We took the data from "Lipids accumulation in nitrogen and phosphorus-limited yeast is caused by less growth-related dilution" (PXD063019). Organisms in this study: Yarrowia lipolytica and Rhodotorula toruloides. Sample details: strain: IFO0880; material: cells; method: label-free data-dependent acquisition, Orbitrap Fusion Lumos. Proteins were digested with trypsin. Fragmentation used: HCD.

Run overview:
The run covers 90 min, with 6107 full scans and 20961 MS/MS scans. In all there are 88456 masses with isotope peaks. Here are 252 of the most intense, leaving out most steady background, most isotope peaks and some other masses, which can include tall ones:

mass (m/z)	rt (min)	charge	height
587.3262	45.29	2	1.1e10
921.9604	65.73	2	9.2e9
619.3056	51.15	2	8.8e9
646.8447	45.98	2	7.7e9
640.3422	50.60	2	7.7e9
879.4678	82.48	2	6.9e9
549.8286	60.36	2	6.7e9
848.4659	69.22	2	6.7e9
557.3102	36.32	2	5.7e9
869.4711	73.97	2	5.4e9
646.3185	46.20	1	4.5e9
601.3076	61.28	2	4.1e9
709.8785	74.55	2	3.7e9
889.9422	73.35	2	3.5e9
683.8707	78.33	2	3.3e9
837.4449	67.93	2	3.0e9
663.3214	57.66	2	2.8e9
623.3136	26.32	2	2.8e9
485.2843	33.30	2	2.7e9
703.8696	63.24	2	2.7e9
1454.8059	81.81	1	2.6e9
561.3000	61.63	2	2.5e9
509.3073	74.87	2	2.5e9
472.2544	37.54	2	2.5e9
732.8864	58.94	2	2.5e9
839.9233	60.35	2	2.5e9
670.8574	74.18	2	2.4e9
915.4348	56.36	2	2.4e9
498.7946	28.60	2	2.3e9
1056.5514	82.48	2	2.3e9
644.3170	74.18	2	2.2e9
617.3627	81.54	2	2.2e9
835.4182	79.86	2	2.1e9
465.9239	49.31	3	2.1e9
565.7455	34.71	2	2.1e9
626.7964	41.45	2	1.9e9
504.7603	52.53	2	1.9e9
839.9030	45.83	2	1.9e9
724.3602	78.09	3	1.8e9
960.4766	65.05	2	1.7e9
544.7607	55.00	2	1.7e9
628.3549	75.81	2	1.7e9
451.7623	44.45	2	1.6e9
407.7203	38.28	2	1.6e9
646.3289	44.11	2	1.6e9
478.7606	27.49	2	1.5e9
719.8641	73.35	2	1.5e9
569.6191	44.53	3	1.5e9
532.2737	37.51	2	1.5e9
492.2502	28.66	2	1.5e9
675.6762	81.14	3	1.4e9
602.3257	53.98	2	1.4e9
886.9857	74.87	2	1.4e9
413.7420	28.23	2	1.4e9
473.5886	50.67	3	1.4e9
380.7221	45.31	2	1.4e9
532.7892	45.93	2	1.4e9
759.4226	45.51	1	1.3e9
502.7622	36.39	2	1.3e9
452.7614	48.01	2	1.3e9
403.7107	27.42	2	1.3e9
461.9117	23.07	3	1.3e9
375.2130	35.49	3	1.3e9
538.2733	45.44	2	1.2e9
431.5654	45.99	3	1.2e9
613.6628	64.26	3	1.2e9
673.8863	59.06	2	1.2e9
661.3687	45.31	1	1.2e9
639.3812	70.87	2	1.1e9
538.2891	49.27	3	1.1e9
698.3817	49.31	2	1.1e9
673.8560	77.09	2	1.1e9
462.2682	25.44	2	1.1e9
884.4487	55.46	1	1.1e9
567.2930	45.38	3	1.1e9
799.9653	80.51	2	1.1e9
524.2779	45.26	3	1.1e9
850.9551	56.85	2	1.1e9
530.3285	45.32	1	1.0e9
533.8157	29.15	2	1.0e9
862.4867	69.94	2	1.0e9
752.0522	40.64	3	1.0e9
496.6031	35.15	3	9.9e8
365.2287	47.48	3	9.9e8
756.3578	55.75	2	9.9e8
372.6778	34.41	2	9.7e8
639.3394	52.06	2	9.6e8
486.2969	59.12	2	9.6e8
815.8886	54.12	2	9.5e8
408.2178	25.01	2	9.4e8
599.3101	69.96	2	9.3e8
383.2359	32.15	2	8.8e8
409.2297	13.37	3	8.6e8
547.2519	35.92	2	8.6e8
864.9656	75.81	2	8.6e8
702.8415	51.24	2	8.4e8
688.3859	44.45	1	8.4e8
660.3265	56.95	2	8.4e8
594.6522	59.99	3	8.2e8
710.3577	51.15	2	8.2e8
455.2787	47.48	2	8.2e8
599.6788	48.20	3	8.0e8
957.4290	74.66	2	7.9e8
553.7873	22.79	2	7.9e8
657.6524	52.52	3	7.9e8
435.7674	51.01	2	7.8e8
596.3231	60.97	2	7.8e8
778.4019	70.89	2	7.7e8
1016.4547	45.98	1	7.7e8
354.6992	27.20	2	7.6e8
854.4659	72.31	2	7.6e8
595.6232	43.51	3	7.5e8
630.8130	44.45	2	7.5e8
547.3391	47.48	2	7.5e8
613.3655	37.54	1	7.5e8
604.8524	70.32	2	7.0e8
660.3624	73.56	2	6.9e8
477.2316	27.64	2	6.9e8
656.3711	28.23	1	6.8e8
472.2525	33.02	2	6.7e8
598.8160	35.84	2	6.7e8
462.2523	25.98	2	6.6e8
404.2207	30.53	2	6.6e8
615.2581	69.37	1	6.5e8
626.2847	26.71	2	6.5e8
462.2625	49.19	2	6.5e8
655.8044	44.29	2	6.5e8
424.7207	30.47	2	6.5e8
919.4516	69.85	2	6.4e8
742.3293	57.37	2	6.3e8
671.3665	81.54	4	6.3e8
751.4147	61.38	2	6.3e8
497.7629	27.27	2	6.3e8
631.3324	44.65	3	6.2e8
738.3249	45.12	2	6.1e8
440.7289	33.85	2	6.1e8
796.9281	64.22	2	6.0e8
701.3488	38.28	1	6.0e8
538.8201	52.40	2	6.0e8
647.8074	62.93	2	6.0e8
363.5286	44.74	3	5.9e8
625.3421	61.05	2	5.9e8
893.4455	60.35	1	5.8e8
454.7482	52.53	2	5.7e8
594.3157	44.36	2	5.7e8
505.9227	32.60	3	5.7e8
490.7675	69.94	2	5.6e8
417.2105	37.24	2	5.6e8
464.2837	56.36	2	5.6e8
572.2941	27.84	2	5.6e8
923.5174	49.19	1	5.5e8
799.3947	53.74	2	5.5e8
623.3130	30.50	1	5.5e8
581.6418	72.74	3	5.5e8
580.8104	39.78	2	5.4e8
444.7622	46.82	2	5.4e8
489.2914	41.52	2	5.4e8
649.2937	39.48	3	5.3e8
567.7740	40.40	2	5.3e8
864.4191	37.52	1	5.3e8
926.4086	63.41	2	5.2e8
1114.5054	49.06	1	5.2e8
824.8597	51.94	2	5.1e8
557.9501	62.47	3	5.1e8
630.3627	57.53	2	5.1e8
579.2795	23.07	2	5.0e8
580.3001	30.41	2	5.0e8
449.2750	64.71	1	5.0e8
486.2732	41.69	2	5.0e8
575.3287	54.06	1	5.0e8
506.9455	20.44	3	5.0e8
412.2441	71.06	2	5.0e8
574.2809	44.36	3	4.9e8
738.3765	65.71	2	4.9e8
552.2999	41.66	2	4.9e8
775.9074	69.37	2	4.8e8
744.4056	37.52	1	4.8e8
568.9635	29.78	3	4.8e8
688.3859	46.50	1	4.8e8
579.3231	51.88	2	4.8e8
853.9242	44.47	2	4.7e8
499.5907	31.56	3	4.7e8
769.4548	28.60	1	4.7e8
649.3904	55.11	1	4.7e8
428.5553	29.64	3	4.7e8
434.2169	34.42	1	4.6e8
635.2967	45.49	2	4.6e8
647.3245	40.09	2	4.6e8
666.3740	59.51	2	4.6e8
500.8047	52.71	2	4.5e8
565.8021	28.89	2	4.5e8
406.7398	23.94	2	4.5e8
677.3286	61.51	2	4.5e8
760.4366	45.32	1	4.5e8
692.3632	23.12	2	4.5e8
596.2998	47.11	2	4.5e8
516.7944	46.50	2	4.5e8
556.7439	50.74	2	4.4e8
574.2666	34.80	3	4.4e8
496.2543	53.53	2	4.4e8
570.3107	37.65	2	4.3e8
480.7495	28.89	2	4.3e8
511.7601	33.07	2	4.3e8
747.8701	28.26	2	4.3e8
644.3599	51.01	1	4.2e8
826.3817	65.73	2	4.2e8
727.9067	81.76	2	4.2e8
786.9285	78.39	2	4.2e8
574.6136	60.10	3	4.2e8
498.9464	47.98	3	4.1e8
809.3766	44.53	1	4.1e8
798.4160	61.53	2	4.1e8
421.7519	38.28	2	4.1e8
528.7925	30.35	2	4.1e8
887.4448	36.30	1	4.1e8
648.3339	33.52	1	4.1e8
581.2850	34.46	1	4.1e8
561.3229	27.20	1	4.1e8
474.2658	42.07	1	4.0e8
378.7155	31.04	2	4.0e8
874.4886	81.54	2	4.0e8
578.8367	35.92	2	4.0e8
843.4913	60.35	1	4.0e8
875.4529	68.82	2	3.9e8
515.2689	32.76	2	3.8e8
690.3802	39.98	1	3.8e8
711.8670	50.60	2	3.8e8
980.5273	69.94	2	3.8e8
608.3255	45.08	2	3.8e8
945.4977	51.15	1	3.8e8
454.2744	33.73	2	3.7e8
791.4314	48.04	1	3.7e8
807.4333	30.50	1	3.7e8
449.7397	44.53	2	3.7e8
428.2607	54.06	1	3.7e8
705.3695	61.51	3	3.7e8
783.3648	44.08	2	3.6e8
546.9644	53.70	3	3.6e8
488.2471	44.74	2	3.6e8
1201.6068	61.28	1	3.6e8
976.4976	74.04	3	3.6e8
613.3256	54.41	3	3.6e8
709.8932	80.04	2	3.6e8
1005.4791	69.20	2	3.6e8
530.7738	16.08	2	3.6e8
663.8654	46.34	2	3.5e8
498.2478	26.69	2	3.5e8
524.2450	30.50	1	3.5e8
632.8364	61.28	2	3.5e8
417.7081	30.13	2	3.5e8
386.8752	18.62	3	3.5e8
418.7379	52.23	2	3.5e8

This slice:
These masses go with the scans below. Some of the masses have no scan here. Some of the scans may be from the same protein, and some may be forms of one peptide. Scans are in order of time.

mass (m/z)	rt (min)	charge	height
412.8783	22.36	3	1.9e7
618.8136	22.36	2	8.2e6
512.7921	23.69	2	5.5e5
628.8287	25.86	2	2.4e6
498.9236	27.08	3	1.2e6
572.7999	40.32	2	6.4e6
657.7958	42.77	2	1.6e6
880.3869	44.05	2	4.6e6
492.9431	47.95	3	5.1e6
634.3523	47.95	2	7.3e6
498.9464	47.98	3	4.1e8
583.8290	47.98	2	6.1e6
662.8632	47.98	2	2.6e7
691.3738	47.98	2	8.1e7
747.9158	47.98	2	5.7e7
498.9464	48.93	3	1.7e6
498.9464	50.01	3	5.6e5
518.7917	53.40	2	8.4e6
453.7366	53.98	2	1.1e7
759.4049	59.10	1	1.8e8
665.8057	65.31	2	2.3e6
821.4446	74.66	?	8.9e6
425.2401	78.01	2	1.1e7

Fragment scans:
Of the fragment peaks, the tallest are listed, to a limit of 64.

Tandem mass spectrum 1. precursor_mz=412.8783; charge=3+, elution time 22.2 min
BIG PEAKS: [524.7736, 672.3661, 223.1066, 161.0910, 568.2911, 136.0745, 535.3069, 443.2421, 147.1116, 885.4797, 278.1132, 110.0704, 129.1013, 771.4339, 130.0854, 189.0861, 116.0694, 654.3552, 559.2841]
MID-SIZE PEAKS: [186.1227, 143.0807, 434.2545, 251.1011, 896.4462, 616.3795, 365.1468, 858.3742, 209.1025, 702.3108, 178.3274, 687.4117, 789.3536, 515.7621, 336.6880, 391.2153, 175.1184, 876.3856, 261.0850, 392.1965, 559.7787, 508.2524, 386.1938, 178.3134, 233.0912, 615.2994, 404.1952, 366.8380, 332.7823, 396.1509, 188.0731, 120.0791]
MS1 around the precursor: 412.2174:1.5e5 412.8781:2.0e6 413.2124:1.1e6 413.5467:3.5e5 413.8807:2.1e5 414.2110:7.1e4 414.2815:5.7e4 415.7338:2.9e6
Peak identities:
147.1116: y1
434.2545: y4
535.3069: y5
672.3661: y6
336.6880: y6(2+)
771.4339: y7
885.4797: y8
443.2421: y8(2+)
524.7736: y9(2+)
568.2911: y10(2+)
189.0861: b2
702.3108: b6
129.1013: y1-H2O
130.0854: y1-NH3
654.3552: y6-H2O
515.7621: y9-H2O(2+)
559.2841: y10-H2O(2+)
559.7787: y10-NH3(2+)
161.0910: a2
223.1066: internal SY-CO
233.0912: internal SY-H2O
251.1011: internal SY
278.1132: internal YN
365.1468: internal SYN
110.0704: immonium H
136.0745: immonium Y
Best candidate: TSYNVHTSSIK
How sure: 99%
Other candidates: none
From: Uncharacterized protein (AAT19DRAFT_12727, A0A2T0ACH6)

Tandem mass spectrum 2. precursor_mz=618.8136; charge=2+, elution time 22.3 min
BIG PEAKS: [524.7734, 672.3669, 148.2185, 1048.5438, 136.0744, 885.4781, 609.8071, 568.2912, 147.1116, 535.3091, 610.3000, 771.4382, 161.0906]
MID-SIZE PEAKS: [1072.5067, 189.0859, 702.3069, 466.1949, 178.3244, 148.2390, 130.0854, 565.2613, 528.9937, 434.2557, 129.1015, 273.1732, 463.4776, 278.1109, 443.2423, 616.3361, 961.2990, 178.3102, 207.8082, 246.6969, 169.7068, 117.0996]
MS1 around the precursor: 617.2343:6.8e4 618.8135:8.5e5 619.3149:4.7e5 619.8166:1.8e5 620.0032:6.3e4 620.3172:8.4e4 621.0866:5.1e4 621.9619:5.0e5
The same neutral mass as scan 1, in a different charge state and at about the same time. Shared peaks include that scan's y4, y5, y6, y7, y8, y8(2+), y9(2+) and y10(2+).
Peak identities:
147.1116: y1
434.2557: y4
535.3091: y5
672.3669: y6
771.4382: y7
885.4781: y8
443.2423: y8(2+)
1048.5438: y9
524.7734: y9(2+)
568.2912: y10(2+)
189.0859: b2
466.1949: b4
565.2613: b5
129.1015: y1-H2O
130.0854: y1-NH3
1072.5067: b10-H2O
161.0906: a2
609.8071: parent-H2O(2+)
610.3000: parent-NH3(2+)
278.1109: internal YN
136.0744: immonium Y
Best candidate: TSYNVHTSSIK
How sure: 99%
Other candidates: none
From: Uncharacterized protein (AAT19DRAFT_12727, A0A2T0ACH6)

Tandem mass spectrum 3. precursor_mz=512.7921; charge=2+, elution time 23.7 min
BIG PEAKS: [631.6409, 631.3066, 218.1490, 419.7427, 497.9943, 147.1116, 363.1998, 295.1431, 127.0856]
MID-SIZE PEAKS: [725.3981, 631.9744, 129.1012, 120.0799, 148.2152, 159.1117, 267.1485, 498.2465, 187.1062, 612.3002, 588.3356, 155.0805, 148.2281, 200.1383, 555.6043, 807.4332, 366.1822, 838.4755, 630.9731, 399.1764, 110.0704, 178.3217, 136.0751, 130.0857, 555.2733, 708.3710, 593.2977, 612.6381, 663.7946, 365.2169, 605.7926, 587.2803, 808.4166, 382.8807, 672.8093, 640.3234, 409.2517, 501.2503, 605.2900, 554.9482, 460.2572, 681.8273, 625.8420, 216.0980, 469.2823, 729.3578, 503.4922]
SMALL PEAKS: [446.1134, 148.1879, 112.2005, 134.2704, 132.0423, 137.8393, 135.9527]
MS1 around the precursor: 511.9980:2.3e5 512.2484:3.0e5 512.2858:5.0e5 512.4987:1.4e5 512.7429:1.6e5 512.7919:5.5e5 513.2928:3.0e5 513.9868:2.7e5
Peak identities:
147.1116: y1
218.1490: y2
588.3356: y6
725.3981: y7
363.1998: y7(2+)
838.4755: y8
419.7427: y8(2+)
469.2823: y9(2+)
187.1062: b2
708.3710: b7
807.4332: b8
129.1012: y1-H2O
130.0857: y1-NH3
200.1383: y2-H2O
159.1117: a2
110.0704: immonium H
Best candidate: SVLHEAAVAK
How sure: 99%
Other candidates: none
From: glycine dehydrogenase (aminomethyl-transferring) (RHTO0S_05e06458g, A0A061B115)

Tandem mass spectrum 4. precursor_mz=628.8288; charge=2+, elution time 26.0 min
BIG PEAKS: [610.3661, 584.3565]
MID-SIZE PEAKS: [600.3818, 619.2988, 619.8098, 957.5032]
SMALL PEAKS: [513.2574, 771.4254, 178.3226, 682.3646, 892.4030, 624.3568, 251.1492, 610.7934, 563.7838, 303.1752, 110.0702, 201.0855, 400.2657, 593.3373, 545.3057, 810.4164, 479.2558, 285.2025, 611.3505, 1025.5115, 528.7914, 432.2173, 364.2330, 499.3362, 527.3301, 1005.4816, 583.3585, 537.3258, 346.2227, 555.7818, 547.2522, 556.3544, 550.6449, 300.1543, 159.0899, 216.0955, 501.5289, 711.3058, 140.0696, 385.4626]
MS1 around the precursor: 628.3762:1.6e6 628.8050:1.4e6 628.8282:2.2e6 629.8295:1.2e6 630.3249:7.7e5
Peak identities:
400.2657: y3
537.3258: y4
624.3568: y5
771.4254: y6
957.5032: y7
479.2558: y7(2+)
528.7914: y8(2+)
201.0855: b2
300.1543: b3
555.7818: b9(2+)
285.2025: y2-H2O
110.0702: immonium H
159.0899: immonium W
Best candidate: EAVWFSHPRK
How sure: 90%
Other candidates: none
From: FGENESH: predicted gene_6.216 protein (FGENESH: predicted gene_6.216, A0A061B553)

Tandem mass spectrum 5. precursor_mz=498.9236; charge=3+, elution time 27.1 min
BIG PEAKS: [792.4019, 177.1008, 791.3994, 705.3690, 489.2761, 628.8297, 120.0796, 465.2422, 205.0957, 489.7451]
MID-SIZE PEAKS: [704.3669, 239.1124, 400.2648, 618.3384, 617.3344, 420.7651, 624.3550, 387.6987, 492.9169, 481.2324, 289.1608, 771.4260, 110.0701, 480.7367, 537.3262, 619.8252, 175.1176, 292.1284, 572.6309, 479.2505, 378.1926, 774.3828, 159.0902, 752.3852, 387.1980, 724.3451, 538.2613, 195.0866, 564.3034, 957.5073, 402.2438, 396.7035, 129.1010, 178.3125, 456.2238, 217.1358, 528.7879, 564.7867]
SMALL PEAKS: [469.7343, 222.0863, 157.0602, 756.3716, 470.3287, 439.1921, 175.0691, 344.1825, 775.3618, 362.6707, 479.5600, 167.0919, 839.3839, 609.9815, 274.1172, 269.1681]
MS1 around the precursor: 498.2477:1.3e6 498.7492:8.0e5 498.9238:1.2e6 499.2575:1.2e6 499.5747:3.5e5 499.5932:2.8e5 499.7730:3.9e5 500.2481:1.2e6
Against scan 4, the neutral mass is about 238.11 Da heavier. Recurring here: that scan's y3, y4, y5, y6, y7, y7(2+) and y8(2+). Shifted by that mass: scan 4's b2 to 439.1921 (b4 here), b3 to 538.2613 (b5 here).
Peak identities:
400.2648: y3
537.3262: y4
269.1681: y4(2+)
624.3550: y5
771.4260: y6
957.5073: y7
479.2505: y7(2+)
528.7879: y8(2+)
564.3034: y9(2+)
628.8297: y10(2+)
465.2422: y11(3+)
239.1124: b2
439.1921: b4
538.2613: b5
724.3451: b6
362.6707: b6(2+)
129.1010: y1-H2O
619.8252: y10-H2O(2+)
492.9169: parent-H2O(3+)
110.0701: immonium H
120.0796: immonium F
159.0902: immonium W
Best candidate: THEAVWFSHPRK
How sure: 99%
Other candidates: none
From: FGENESH: predicted gene_6.216 protein (FGENESH: predicted gene_6.216, A0A061B553)
Probable co-eluting peptide: GFSSQSLNR/2 at m/z 498.25, with y1 175.1176, b2 205.0957, y2 289.1608, b3 292.1284, y3 402.2438, y4 489.2761, y5 617.3344, y6 704.3669, y7 791.3994

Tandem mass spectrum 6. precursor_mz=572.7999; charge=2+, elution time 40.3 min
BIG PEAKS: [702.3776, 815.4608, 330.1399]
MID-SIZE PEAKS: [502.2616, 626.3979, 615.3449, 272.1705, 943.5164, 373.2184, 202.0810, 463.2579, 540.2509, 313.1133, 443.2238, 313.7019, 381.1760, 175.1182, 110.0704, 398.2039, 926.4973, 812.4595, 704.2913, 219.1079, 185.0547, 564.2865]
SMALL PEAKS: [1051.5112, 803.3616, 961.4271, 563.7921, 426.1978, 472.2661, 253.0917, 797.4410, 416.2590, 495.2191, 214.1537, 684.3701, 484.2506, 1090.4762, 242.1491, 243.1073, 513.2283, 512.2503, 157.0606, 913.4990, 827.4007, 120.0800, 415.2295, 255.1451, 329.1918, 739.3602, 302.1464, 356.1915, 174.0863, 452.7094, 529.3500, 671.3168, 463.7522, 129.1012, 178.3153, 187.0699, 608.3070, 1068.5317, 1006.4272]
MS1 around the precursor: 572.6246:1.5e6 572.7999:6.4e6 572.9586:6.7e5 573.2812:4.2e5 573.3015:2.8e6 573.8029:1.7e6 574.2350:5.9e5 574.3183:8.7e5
Peak identities:
175.1182: y1
272.1705: y2
373.2184: y3
502.2616: y4
615.3449: y5
702.3776: y6
815.4608: y7
943.5164: y8
472.2661: y8(2+)
202.0810: b2
330.1399: b3
443.2238: b4
255.1451: y2-NH3
356.1915: y3-NH3
484.2506: y4-H2O
684.3701: y6-H2O
797.4410: y7-H2O
926.4973: y8-NH3
463.2579: y8-H2O(2+)
463.7522: y8-NH3(2+)
185.0547: b2-NH3
313.1133: b3-NH3
426.1978: b4-NH3
512.2503: b5-H2O
513.2283: b5-NH3
174.0863: a2
302.1464: a3
415.2295: a4
563.7921: parent-H2O(2+)
564.2865: parent-NH3(2+)
214.1537: internal QL-CO
242.1491: internal QL
243.1073: internal NQ
Best candidate: SNQLSLETPR
How sure: 99%
Other candidates: none
From: RHTO0S04e07316g1_1 (RHTO0S_04e07316g, A0A061AY27)

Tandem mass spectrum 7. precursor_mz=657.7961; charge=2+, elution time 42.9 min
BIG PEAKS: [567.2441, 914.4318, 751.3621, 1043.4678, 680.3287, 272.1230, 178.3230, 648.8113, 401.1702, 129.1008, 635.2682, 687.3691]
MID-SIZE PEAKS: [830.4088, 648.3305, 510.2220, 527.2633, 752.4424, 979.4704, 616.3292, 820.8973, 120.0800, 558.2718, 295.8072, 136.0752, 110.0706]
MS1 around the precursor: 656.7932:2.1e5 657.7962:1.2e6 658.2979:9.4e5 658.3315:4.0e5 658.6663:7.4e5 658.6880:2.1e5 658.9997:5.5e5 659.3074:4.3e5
Peak identities:
510.2220: y4
567.2441: y5
680.3287: y6
751.3621: y7
914.4318: y8
1043.4678: y9
272.1230: b3
401.1702: b4
635.2682: b6
129.1008: y1-H2O
616.3292: y6-CH4SO
687.3691: y7-CH4SO
979.4704: y9-CH4SO
136.0752: immonium Y
Best candidate: N(deam)GVEYALGTM(ox)DK
How sure: 98%
Other candidates: none
From: RHTO0S04e07316g1_1 (RHTO0S_04e07316g, A0A061AY27)

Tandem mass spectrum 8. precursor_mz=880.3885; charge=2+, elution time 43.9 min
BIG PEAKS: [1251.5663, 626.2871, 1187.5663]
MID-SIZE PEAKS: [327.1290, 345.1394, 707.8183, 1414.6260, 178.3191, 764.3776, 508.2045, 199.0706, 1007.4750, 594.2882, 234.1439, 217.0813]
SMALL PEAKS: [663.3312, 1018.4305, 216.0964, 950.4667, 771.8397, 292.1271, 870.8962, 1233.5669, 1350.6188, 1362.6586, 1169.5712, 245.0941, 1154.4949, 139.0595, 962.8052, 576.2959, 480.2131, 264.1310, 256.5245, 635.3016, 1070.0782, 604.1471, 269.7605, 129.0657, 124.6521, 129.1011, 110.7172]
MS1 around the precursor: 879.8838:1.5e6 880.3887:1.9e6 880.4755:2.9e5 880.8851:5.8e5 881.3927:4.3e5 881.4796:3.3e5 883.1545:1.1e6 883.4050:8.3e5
Peak identities:
234.1439: y2
576.2959: y5
663.3312: y6
764.3776: y7
950.4667: y8
1007.4750: y9
1251.5663: y11
626.2871: y11(2+)
1414.6260: y12
707.8183: y12(2+)
771.8397: y13(2+)
217.0813: b2
345.1394: b3
508.2045: b4
129.1011: y1-H2O
1187.5663: y11-CH4SO
1233.5669: y11-H2O
594.2882: y11-CH4SO(2+)
199.0706: b2-H2O
327.1290: b3-H2O
245.0941: internal PM(ox)
264.1310: internal QY-CO
292.1271: internal QY
Best candidate: DTQYPM(ox)GWTSENVSK selected as M+1
How sure: 98%
Other candidates: none
From: RHTO0S03e06018g1_1 (RHTO0S_03e06018g, A0A061AKV2)

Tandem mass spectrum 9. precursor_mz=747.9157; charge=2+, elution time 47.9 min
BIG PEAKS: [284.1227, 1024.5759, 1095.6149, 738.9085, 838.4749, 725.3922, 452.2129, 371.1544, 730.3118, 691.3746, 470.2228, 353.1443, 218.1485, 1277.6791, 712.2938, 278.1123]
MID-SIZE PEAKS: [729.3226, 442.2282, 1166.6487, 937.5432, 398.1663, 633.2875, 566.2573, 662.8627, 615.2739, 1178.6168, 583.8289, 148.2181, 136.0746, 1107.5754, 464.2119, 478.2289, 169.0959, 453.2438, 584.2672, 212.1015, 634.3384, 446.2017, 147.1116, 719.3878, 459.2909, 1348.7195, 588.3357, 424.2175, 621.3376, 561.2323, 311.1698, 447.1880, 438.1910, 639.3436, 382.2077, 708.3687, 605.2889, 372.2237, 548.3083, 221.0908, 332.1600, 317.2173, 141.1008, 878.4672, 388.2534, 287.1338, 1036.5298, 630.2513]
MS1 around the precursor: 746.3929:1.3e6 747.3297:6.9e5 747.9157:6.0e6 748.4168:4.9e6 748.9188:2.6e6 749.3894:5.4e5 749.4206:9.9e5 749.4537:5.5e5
Compared with scan 3, this peptide measures about 470.25 Da heavier. Recurring here: scan 3's y1, y2, y6, y7 and y8. Moved by the same mass: scan 3's b7 to 1178.6168 (b13 here), b8 to 1277.6791 (b14 here).
Peak identities:
147.1116: y1
218.1485: y2
317.2173: y3
388.2534: y4
459.2909: y5
588.3357: y6
725.3922: y7
838.4749: y8
937.5432: y9
1024.5759: y10
1095.6149: y11
548.3083: y11(2+)
1166.6487: y12
583.8289: y12(2+)
662.8627: y14(2+)
691.3746: y15(2+)
1036.5298: b11
1107.5754: b12
1178.6168: b13
1277.6791: b14
639.3436: b14(2+)
1348.7195: b15
708.3687: y7-NH3
311.1698: b4-H2O
382.2077: b5-H2O
453.2438: b6-H2O
738.9085: parent-H2O(2+)
287.1338: internal GGTA
Best candidate: LGGTAASVLHEAAVAK
How sure: 99%
Other candidates: none
From: glycine dehydrogenase (aminomethyl-transferring) (RHTO0S_05e06458g, A0A061B115)

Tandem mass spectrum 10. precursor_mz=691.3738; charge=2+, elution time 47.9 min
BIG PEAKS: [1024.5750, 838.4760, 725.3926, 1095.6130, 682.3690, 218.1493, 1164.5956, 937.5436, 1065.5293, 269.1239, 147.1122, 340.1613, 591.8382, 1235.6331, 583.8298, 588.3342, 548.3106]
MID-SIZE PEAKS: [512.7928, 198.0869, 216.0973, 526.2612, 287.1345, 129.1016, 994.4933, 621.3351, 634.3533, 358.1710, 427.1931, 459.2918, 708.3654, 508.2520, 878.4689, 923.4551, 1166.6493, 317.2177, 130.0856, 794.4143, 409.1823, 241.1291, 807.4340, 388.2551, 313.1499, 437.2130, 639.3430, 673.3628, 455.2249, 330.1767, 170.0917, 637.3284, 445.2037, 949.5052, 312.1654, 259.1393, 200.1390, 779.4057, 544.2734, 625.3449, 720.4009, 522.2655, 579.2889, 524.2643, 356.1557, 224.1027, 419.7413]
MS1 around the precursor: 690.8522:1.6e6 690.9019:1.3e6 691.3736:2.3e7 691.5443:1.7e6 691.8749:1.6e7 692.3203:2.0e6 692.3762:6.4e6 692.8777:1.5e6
Compared with scan 9, this peptide measures about 113.08 Da lighter. The two peak together, so the shorter may have broken off the longer in the ion source. Recurring here: that scan's y7, y8, y9, y10, y11, y11(2+), y12 and y12(2+). Moved by the same mass: that scan's b11 to 923.4551 (b10 here), b12 to 994.4933 (b11 here), b13 to 1065.5293 (b12 here), b14 to 1164.5956 (b13 here), b15 to 1235.6331 (b14 here).
Peak identities:
147.1122: y1
218.1493: y2
317.2177: y3
388.2551: y4
459.2918: y5
588.3342: y6
725.3926: y7
838.4760: y8
419.7413: y8(2+)
937.5436: y9
1024.5750: y10
512.7928: y10(2+)
1095.6130: y11
548.3106: y11(2+)
1166.6493: y12
583.8298: y12(2+)
634.3533: y13(2+)
216.0973: b3
287.1345: b4
358.1710: b5
445.2037: b6
544.2734: b7
794.4143: b9
923.4551: b10
994.4933: b11
1065.5293: b12
1164.5956: b13
1235.6331: b14
129.1016: y1-H2O
130.0856: y1-NH3
200.1390: y2-H2O
708.3654: y7-NH3
625.3449: y13-H2O(2+)
198.0869: b3-H2O
269.1239: b4-H2O
340.1613: b5-H2O
427.1931: b6-H2O
526.2612: b7-H2O
639.3430: b8-H2O
524.2643: b12-H2O(2+)
259.1393: a4
330.1767: a5
682.3690: parent-H2O(2+)
409.1823: internal HEAA
Best candidate: GGTAASVLHEAAVAK
How sure: 99%
Other candidates: none
From: glycine dehydrogenase (aminomethyl-transferring) (RHTO0S_05e06458g, A0A061B115)

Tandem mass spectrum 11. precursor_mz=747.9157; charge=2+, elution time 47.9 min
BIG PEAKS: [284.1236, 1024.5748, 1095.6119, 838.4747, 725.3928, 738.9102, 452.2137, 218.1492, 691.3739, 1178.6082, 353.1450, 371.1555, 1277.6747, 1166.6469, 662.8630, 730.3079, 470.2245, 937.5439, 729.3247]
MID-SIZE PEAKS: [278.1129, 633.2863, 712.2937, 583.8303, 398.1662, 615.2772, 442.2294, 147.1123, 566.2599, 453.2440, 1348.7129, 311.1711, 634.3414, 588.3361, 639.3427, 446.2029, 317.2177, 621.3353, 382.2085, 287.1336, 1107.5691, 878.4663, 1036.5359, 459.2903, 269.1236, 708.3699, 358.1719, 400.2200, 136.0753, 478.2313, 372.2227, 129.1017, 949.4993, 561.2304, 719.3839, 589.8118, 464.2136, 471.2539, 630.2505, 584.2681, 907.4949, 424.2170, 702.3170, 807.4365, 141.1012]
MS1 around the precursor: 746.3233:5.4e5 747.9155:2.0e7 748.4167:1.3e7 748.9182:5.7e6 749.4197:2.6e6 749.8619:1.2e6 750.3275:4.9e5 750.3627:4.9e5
Same precursor as scan 9 and at about the same time. The peaks in common include scan 9's y8, y9, y10, y11, y12, y12(2+), y14(2+) and y15(2+).
Peak identities:
147.1123: y1
218.1492: y2
317.2177: y3
459.2903: y5
588.3361: y6
725.3928: y7
838.4747: y8
937.5439: y9
1024.5748: y10
1095.6119: y11
1166.6469: y12
583.8303: y12(2+)
662.8630: y14(2+)
691.3739: y15(2+)
400.2200: b5
471.2539: b6
907.4949: b10
1036.5359: b11
1107.5691: b12
1178.6082: b13
589.8118: b13(2+)
1277.6747: b14
639.3427: b14(2+)
1348.7129: b15
129.1017: y1-H2O
708.3699: y7-NH3
311.1711: b4-H2O
382.2085: b5-H2O
453.2440: b6-H2O
372.2227: a5
738.9102: parent-H2O(2+)
287.1336: internal GGTA
Best candidate: LGGTAASVLHEAAVAK
How sure: 99%
Other candidates: none
From: glycine dehydrogenase (aminomethyl-transferring) (RHTO0S_05e06458g, A0A061B115)

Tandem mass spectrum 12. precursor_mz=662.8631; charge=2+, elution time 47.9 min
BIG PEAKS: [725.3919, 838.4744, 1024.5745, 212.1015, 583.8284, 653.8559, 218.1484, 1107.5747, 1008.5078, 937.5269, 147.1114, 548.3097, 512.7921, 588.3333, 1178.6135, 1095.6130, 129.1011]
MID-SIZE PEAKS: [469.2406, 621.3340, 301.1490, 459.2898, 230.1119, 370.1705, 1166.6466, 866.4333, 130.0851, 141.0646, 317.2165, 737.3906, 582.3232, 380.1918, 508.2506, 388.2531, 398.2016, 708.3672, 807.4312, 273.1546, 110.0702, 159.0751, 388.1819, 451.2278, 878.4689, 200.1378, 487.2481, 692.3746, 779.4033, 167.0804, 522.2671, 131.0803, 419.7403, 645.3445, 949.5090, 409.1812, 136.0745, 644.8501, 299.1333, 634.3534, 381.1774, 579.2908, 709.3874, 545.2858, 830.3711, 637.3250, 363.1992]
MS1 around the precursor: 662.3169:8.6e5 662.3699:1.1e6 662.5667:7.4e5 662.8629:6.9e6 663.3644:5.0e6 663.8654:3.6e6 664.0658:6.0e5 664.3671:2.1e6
Relative to scan 10, this peptide measures about 57.02 Da lighter. The two peak together, so the shorter may have broken off the longer in the ion source. The peaks in common include that scan's y8(2+), y10, y10(2+), y11, y11(2+), y12, y12(2+) and y13(2+). Moved by the same mass: scan 10's b3 to 159.0751 (b2 here), b4 to 230.1119 (b3 here), b5 to 301.1490 (b4 here), b6 to 388.1819 (b5 here), b7 to 487.2481 (b6 here).
Peak identities:
147.1114: y1
218.1484: y2
317.2165: y3
388.2531: y4
459.2898: y5
588.3333: y6
725.3919: y7
363.1992: y7(2+)
838.4744: y8
419.7403: y8(2+)
1024.5745: y10
512.7921: y10(2+)
1095.6130: y11
548.3097: y11(2+)
1166.6466: y12
583.8284: y12(2+)
634.3534: y13(2+)
159.0751: b2
230.1119: b3
301.1490: b4
388.1819: b5
487.2481: b6
737.3906: b8
866.4333: b9
469.2406: b10(2+)
1008.5078: b11
1107.5747: b12
1178.6135: b13
129.1011: y1-H2O
130.0851: y1-NH3
200.1378: y2-H2O
708.3672: y7-NH3
141.0646: b2-H2O
212.1015: b3-H2O
370.1705: b5-H2O
582.3232: b7-H2O
545.2858: b12-H2O(2+)
131.0803: a2
273.1546: a4
653.8559: parent-H2O(2+)
380.1918: internal LHE
409.1812: internal HEAA
451.2278: internal LHEA
110.0702: immonium H
Best candidate: GTAASVLHEAAVAK
How sure: 99%
Other candidates: none
From: glycine dehydrogenase (aminomethyl-transferring) (RHTO0S_05e06458g, A0A061B115)

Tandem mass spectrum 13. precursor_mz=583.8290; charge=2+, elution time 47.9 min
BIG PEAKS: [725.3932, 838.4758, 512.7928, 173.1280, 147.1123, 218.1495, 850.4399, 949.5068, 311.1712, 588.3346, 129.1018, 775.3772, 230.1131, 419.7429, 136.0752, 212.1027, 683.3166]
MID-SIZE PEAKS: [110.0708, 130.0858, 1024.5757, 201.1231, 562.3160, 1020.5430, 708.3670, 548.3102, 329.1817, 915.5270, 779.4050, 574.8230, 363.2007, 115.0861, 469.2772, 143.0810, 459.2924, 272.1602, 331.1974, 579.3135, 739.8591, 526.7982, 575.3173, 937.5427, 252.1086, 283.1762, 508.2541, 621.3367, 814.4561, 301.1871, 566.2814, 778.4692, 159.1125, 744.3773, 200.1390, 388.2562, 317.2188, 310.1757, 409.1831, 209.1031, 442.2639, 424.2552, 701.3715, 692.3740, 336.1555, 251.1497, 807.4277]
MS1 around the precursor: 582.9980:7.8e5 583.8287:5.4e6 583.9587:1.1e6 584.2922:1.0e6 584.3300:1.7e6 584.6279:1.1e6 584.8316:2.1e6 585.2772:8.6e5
Against scan 3, the neutral mass is about 142.07 Da heavier. Shared peaks include that scan's y1, y2, y6, y7, y7(2+), y8, y8(2+) and y9(2+). Shifted by that mass: scan 3's b2 to 329.1817 (b4 here), b7 to 850.4399 (b9 here), b8 to 949.5068 (b10 here).
Peak identities:
147.1123: y1
218.1495: y2
317.2188: y3
388.2562: y4
459.2924: y5
588.3346: y6
725.3932: y7
363.2007: y7(2+)
838.4758: y8
419.7429: y8(2+)
937.5427: y9
469.2772: y9(2+)
1024.5757: y10
512.7928: y10(2+)
548.3102: y11(2+)
143.0810: b2
230.1131: b3
329.1817: b4
442.2639: b5
708.3670: b7
779.4050: b8
850.4399: b9
949.5068: b10
1020.5430: b11
129.1018: y1-H2O
130.0858: y1-NH3
200.1390: y2-H2O
201.1231: y2-NH3
212.1027: b3-H2O
311.1712: b4-H2O
424.2552: b5-H2O
115.0861: a2
301.1871: a4
574.8230: parent-H2O(2+)
575.3173: parent-NH3(2+)
251.1497: internal LH
409.1831: internal HEAA
110.0708: immonium H
Best candidate: AASVLHEAAVAK
How sure: 99%
Other candidates: none
From: glycine dehydrogenase (aminomethyl-transferring) (RHTO0S_05e06458g, A0A061B115)

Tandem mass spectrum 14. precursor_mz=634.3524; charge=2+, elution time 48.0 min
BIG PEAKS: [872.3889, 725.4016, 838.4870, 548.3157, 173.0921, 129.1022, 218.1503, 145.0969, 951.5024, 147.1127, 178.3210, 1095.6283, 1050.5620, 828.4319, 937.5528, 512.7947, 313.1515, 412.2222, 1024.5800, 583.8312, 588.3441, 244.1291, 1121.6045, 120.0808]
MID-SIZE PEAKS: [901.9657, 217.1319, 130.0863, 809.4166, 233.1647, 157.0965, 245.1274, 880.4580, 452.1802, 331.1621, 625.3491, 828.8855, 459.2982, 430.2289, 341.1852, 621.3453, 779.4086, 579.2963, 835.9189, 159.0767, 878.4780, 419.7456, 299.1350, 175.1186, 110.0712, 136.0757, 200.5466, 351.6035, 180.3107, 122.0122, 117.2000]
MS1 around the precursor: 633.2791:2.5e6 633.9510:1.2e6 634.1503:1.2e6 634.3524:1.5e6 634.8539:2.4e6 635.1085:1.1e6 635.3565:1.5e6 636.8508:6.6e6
Relative to scan 12, this peptide measures about 57.02 Da lighter. The two peak together, so the shorter may have broken off the longer in the ion source. The peaks in common include that scan's y7, y8, y8(2+), y10, y10(2+), y11, y11(2+) and y12(2+). Shifted by that mass: scan 12's b3 to 173.0921 (b2 here), b4 to 244.1291 (b3 here), b5 to 331.1621 (b4 here), b6 to 430.2289 (b5 here), b9 to 809.4166 (b8 here).
Peak identities:
147.1127: y1
218.1503: y2
459.2982: y5
588.3441: y6
725.4016: y7
838.4870: y8
419.7456: y8(2+)
937.5528: y9
1024.5800: y10
512.7947: y10(2+)
1095.6283: y11
548.3157: y11(2+)
583.8312: y12(2+)
173.0921: b2
244.1291: b3
331.1621: b4
430.2289: b5
809.4166: b8
880.4580: b9
951.5024: b10
1050.5620: b11
1121.6045: b12
129.1022: y1-H2O
130.0863: y1-NH3
313.1515: b4-H2O
412.2222: b5-H2O
145.0969: a2
625.3491: parent-H2O(2+)
159.0767: internal AS
110.0712: immonium H
Best candidate: TAASVLHEAAVAK
How sure: 99%
Other candidates: none
From: glycine dehydrogenase (aminomethyl-transferring) (RHTO0S_05e06458g, A0A061B115)

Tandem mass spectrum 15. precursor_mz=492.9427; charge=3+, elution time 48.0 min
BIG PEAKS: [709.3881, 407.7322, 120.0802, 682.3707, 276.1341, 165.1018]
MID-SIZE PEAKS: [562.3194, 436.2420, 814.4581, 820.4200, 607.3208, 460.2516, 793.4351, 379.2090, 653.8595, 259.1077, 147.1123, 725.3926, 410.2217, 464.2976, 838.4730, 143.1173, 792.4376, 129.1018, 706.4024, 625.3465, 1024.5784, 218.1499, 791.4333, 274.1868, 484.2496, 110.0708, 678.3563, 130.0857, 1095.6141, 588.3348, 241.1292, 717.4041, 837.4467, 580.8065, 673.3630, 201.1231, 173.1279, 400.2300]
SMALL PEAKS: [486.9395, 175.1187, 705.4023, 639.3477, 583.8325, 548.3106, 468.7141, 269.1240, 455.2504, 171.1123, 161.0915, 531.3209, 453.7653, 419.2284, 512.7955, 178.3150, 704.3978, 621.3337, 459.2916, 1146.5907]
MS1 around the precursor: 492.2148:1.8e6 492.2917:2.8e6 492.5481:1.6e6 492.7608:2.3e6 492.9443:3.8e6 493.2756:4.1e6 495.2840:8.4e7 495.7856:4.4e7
Relative to scan 9, this peptide measures about 18.01 Da lighter. Recurring here: that scan's y5, y6, y7, y8, y10, y11, y11(2+) and y12(2+). Shifted by that mass, divided by the ion's charge: that scan's y14(2+) to 653.8595, y15(2+) to 682.3707.
Peak identities:
147.1123: y1
218.1499: y2
459.2916: y5
588.3348: y6
725.3926: y7
838.4730: y8
1024.5784: y10
512.7955: y10(2+)
1095.6141: y11
548.3106: y11(2+)
583.8325: y12(2+)
625.3465: y13(2+)
653.8595: y14(2+)
682.3707: y15(2+)
455.2504: y15(3+)
171.1123: b2
639.3477: b8
580.8065: b13(2+)
129.1018: y1-H2O
130.0857: y1-NH3
201.1231: y2-NH3
673.3630: y15-H2O(2+)
621.3337: b8-H2O
436.2420: b10-H2O(2+)
143.1173: a2
486.9395: parent-H2O(3+)
269.1240: internal GGT(-h2o)A
110.0708: immonium H
Best candidate: LGGT(-h2o)AASVLHEAAVAK
How sure: 90%
Other candidates: none
From: glycine dehydrogenase (aminomethyl-transferring) (RHTO0S_05e06458g, A0A061B115)

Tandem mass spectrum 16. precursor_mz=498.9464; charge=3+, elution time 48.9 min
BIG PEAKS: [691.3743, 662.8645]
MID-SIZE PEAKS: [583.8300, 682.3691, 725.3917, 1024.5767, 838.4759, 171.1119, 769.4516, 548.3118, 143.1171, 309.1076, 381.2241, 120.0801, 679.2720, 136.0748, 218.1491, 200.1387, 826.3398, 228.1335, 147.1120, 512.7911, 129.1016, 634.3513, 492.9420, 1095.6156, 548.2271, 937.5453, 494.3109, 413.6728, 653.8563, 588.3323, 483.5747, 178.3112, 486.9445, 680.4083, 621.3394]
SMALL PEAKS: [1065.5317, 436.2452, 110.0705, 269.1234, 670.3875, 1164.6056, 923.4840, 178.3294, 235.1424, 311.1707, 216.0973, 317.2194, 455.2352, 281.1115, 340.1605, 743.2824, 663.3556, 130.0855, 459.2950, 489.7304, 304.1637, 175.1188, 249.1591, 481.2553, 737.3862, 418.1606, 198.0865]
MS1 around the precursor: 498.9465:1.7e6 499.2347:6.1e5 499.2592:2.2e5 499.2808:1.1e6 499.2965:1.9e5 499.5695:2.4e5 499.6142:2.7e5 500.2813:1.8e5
Same neutral mass as scan 9, at another charge. Recurring here: that scan's y8, y9, y10, y11, y11(2+), y12(2+), y14(2+) and y15(2+).
Peak identities:
147.1120: y1
218.1491: y2
317.2194: y3
459.2950: y5
588.3323: y6
725.3917: y7
838.4759: y8
937.5453: y9
1024.5767: y10
512.7911: y10(2+)
1095.6156: y11
548.3118: y11(2+)
583.8300: y12(2+)
634.3513: y13(2+)
662.8645: y14(2+)
691.3743: y15(2+)
171.1119: b2
228.1335: b3
129.1016: y1-H2O
130.0855: y1-NH3
653.8563: y14-H2O(2+)
682.3691: y15-H2O(2+)
311.1707: b4-H2O
143.1171: a2
200.1387: a3
492.9420: parent-H2O(3+)
198.0865: internal GGT-H2O
216.0973: internal GGT
110.0705: immonium H
Best candidate: LGGTAASVLHEAAVAK
How sure: 99%
Other candidates: none
From: glycine dehydrogenase (aminomethyl-transferring) (RHTO0S_05e06458g, A0A061B115)

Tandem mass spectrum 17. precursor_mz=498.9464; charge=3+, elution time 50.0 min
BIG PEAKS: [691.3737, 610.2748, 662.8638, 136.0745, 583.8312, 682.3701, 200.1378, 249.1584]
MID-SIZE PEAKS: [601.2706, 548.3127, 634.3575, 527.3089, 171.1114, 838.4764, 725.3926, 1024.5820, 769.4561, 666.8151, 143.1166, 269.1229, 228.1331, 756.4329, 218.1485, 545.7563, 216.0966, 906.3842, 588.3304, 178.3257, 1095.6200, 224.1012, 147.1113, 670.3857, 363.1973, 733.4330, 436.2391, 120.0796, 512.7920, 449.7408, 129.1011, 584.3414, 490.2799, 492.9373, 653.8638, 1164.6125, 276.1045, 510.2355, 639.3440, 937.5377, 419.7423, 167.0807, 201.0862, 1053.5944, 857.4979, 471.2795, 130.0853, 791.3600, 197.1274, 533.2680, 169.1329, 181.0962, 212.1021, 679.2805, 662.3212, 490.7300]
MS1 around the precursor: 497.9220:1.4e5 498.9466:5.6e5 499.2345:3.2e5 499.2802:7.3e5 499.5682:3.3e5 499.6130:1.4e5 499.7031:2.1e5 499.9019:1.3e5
The same precursor as scan 16. Shared peaks include that scan's y10, y10(2+), y11, y11(2+), y12(2+), y13(2+), y14(2+) and y15(2+).
Peak identities:
147.1113: y1
218.1485: y2
588.3304: y6
725.3926: y7
363.1973: y7(2+)
838.4764: y8
419.7423: y8(2+)
937.5377: y9
1024.5820: y10
512.7920: y10(2+)
1095.6200: y11
548.3127: y11(2+)
583.8312: y12(2+)
634.3575: y13(2+)
662.8638: y14(2+)
691.3737: y15(2+)
171.1114: b2
228.1331: b3
639.3440: b14(2+)
129.1011: y1-H2O
130.0853: y1-NH3
653.8638: y14-H2O(2+)
682.3701: y15-H2O(2+)
143.1166: a2
200.1378: a3
492.9373: parent-H2O(3+)
201.0862: internal EA
216.0966: internal GGT
Best candidate: LGGTAASVLHEAAVAK
How sure: 99%
Other candidates: none
From: glycine dehydrogenase (aminomethyl-transferring) (RHTO0S_05e06458g, A0A061B115)

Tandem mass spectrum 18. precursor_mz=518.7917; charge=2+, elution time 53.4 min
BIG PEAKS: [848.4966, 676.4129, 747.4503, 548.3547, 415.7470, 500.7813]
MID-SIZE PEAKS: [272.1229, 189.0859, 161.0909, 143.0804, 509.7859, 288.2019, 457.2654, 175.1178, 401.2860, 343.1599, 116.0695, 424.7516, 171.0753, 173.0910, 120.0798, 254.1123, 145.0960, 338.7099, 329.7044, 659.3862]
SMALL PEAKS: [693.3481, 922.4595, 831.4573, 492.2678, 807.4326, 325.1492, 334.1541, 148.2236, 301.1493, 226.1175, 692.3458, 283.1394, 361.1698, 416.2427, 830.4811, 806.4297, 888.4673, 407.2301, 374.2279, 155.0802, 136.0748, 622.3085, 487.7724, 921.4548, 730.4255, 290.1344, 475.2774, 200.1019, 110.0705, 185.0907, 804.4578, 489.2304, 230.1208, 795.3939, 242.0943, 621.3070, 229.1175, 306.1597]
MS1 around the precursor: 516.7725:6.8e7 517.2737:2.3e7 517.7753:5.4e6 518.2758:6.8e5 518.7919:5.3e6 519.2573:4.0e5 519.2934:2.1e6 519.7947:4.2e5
Peak identities:
175.1178: y1
288.2019: y2
401.2860: y3
548.3547: y4
676.4129: y5
338.7099: y5(2+)
747.4503: y6
374.2279: y6(2+)
848.4966: y7
424.7516: y7(2+)
475.2774: y8(2+)
189.0859: b2
290.1344: b3
361.1698: b4
489.2304: b5
659.3862: y5-NH3
730.4255: y6-NH3
830.4811: y7-H2O
415.7470: y7-H2O(2+)
416.2427: y7-NH3(2+)
171.0753: b2-H2O
272.1229: b3-H2O
343.1599: b4-H2O
161.0909: a2
509.7859: parent-H2O(2+)
145.0960: internal TA-CO
155.0802: internal TA-H2O
173.0910: internal TA
200.1019: internal AQ
283.1394: internal TAQ-H2O
301.1493: internal TAQ
120.0798: immonium F
Best candidate: STTAQFLLR
How sure: 99%
Other candidates: none
From: Transcription elongation factor SPT6 (FGENESH: predicted gene_3.629, A0A0K3CCM4)

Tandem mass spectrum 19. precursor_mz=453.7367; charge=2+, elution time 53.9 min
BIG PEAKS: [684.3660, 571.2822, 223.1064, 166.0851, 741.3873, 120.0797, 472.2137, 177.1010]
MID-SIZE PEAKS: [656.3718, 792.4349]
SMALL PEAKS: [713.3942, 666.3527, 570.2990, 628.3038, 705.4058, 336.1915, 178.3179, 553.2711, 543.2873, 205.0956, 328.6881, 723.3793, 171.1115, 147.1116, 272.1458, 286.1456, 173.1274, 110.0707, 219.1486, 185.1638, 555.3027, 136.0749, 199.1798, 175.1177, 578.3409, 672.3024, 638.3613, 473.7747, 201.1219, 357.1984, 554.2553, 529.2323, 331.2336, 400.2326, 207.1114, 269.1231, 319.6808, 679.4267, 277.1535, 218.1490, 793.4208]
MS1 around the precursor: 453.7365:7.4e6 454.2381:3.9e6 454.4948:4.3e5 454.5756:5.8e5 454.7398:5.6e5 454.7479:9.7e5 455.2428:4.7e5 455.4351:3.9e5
Peak identities:
166.0851: y1
223.1064: y2
336.1915: y3
472.2137: b4
571.2822: b5
684.3660: b6
741.3873: b7
205.0956: y2-H2O
269.1231: b2-NH3
553.2711: b5-H2O
554.2553: b5-NH3
666.3527: b6-H2O
723.3793: b7-H2O
543.2873: a5
656.3718: a6
713.3942: a7
171.1115: internal IG
120.0797: immonium F
Best candidate: ERADVIGF
How sure: 99%
Other candidates: none
From: FGENESH: predicted gene_6.216 protein (FGENESH: predicted gene_6.216, A0A061B553)

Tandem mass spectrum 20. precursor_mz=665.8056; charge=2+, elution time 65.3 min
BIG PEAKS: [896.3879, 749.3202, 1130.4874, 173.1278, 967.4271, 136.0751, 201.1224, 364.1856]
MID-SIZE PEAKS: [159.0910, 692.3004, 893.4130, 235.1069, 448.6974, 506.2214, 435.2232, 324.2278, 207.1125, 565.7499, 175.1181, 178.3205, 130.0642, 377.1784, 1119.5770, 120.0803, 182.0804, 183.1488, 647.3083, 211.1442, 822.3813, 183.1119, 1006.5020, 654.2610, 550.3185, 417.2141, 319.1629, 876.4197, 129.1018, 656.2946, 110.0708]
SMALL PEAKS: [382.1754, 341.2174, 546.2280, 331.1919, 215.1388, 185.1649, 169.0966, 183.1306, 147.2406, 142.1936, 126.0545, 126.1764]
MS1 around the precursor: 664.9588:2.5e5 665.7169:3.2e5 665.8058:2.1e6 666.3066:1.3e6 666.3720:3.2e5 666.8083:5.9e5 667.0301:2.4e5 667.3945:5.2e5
Peak identities:
175.1181: y1
377.1784: y3
506.2214: y4
692.3004: y5
749.3202: y6
896.3879: y7
448.6974: y7(2+)
967.4271: y8
1130.4874: y9
565.7499: y9(2+)
201.1224: b2
364.1856: b3
435.2232: b4
183.1119: b2-H2O
417.2141: b4-H2O
173.1278: a2
207.1125: internal YA-CO
235.1069: internal YA
382.1754: internal YAF
120.0803: immonium F
136.0751: immonium Y
159.0910: immonium W
Best candidate: SIYAFGWESDR
How sure: 99%
Other candidates: none
From: Transcription elongation factor SPT6 (FGENESH: predicted gene_3.629, A0A0K3CCM4)

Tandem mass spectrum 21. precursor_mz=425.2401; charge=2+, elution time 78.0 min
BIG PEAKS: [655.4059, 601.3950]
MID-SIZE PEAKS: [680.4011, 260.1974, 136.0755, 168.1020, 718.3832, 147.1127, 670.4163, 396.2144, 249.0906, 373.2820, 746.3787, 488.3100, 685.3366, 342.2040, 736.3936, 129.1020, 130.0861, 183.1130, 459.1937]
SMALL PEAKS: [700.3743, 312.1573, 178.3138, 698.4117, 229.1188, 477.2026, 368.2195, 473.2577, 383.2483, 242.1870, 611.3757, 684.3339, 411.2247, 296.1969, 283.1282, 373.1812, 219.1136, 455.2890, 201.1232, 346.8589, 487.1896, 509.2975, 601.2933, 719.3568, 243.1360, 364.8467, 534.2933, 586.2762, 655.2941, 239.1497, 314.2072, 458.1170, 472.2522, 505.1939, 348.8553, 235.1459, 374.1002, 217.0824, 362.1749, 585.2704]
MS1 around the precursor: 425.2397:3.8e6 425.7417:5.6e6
Peak identities:
147.1127: y1
260.1974: y2
373.2820: y3
488.3100: y4
601.3950: y5
249.0906: b2
362.1749: b3
477.2026: b4
129.1020: y1-H2O
130.0861: y1-NH3
242.1870: y2-H2O
459.1937: b4-H2O
342.2040: internal LDL
455.2890: internal LDLL
Best candidate: M(ox)TLDLLK
How sure: 85%
Other candidates: M(ox)TLDLIK, probability 10%
The sequence fits with Ile and with Leu.
From: Short-chain dehydrogenase/reductase SDR family protein (AAT19DRAFT_11231, A0A2S9ZXK6)

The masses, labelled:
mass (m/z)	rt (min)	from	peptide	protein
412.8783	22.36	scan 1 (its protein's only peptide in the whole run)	TSYNVHTSSIK	Uncharacterized protein (A0A2T0ACH6) (rests on one peptide)
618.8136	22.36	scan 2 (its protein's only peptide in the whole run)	TSYNVHTSSIK	Uncharacterized protein (A0A2T0ACH6) (rests on one peptide)
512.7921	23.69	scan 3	SVLHEAAVAK	glycine dehydrogenase (aminomethyl-transferring) (A0A061B115)
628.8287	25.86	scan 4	EAVWFSHPRK	FGENESH: predicted gene_6.216 protein (A0A061B553)
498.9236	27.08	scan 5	THEAVWFSHPRK	FGENESH: predicted gene_6.216 protein (A0A061B553)
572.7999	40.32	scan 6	SNQLSLETPR	RHTO0S04e07316g1_1 (A0A061AY27)
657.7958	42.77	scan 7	N(deam)GVEYALGTM(ox)DK	RHTO0S04e07316g1_1 (A0A061AY27)
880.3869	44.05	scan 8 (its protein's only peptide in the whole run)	DTQYPM(ox)GWTSENVSK selected as M+1	RHTO0S03e06018g1_1 (A0A061AKV2) (rests on one peptide)
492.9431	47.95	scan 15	LGGT(-h2o)AASVLHEAAVAK	glycine dehydrogenase (aminomethyl-transferring) (A0A061B115)
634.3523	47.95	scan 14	TAASVLHEAAVAK	glycine dehydrogenase (aminomethyl-transferring) (A0A061B115)
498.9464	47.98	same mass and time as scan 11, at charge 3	LGGTAASVLHEAAVAK	glycine dehydrogenase (aminomethyl-transferring) (A0A061B115)
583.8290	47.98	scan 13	AASVLHEAAVAK	glycine dehydrogenase (aminomethyl-transferring) (A0A061B115)
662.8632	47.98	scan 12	GTAASVLHEAAVAK	glycine dehydrogenase (aminomethyl-transferring) (A0A061B115)
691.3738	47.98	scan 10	GGTAASVLHEAAVAK	glycine dehydrogenase (aminomethyl-transferring) (A0A061B115)
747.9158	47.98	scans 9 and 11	LGGTAASVLHEAAVAK	glycine dehydrogenase (aminomethyl-transferring) (A0A061B115)
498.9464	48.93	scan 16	LGGTAASVLHEAAVAK	glycine dehydrogenase (aminomethyl-transferring) (A0A061B115)
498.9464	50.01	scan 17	LGGTAASVLHEAAVAK	glycine dehydrogenase (aminomethyl-transferring) (A0A061B115)
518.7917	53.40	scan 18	STTAQFLLR	Transcription elongation factor SPT6 (A0A0K3CCM4)
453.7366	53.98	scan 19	ERADVIGF	FGENESH: predicted gene_6.216 protein (A0A061B553)
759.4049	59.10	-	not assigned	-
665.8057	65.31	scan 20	SIYAFGWESDR	Transcription elongation factor SPT6 (A0A0K3CCM4)
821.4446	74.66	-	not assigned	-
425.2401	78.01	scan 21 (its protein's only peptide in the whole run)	M(ox)TLDLLK	Short-chain dehydrogenase/reductase SDR family protein (A0A2S9ZXK6) (rests on one peptide)

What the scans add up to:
- Scans 3, 9, 10, 11, 12, 13, 14, 15, 16 and 17: 6 peptides of glycine dehydrogenase (aminomethyl-transferring) (RHTO0S_05e06458g, A0A061B115). These scans cover residues 458-473 of its 1068 residues.
- Scans 4, 5 and 19: 3 peptides of FGENESH: predicted gene_6.216 protein (FGENESH: predicted gene_6.216, A0A061B553). These scans cover residues 2-13 and 45-52 of its 56 residues.
- Scans 6 and 7: 2 peptides of RHTO0S04e07316g1_1 (RHTO0S_04e07316g, A0A061AY27). These scans cover residues 59-80 of its 224 residues.
- Scans 18 and 20: 2 peptides of Transcription elongation factor SPT6 (FGENESH: predicted gene_3.629, A0A0K3CCM4). These scans cover residues 320-328 and 1387-1397 of its 1558 residues.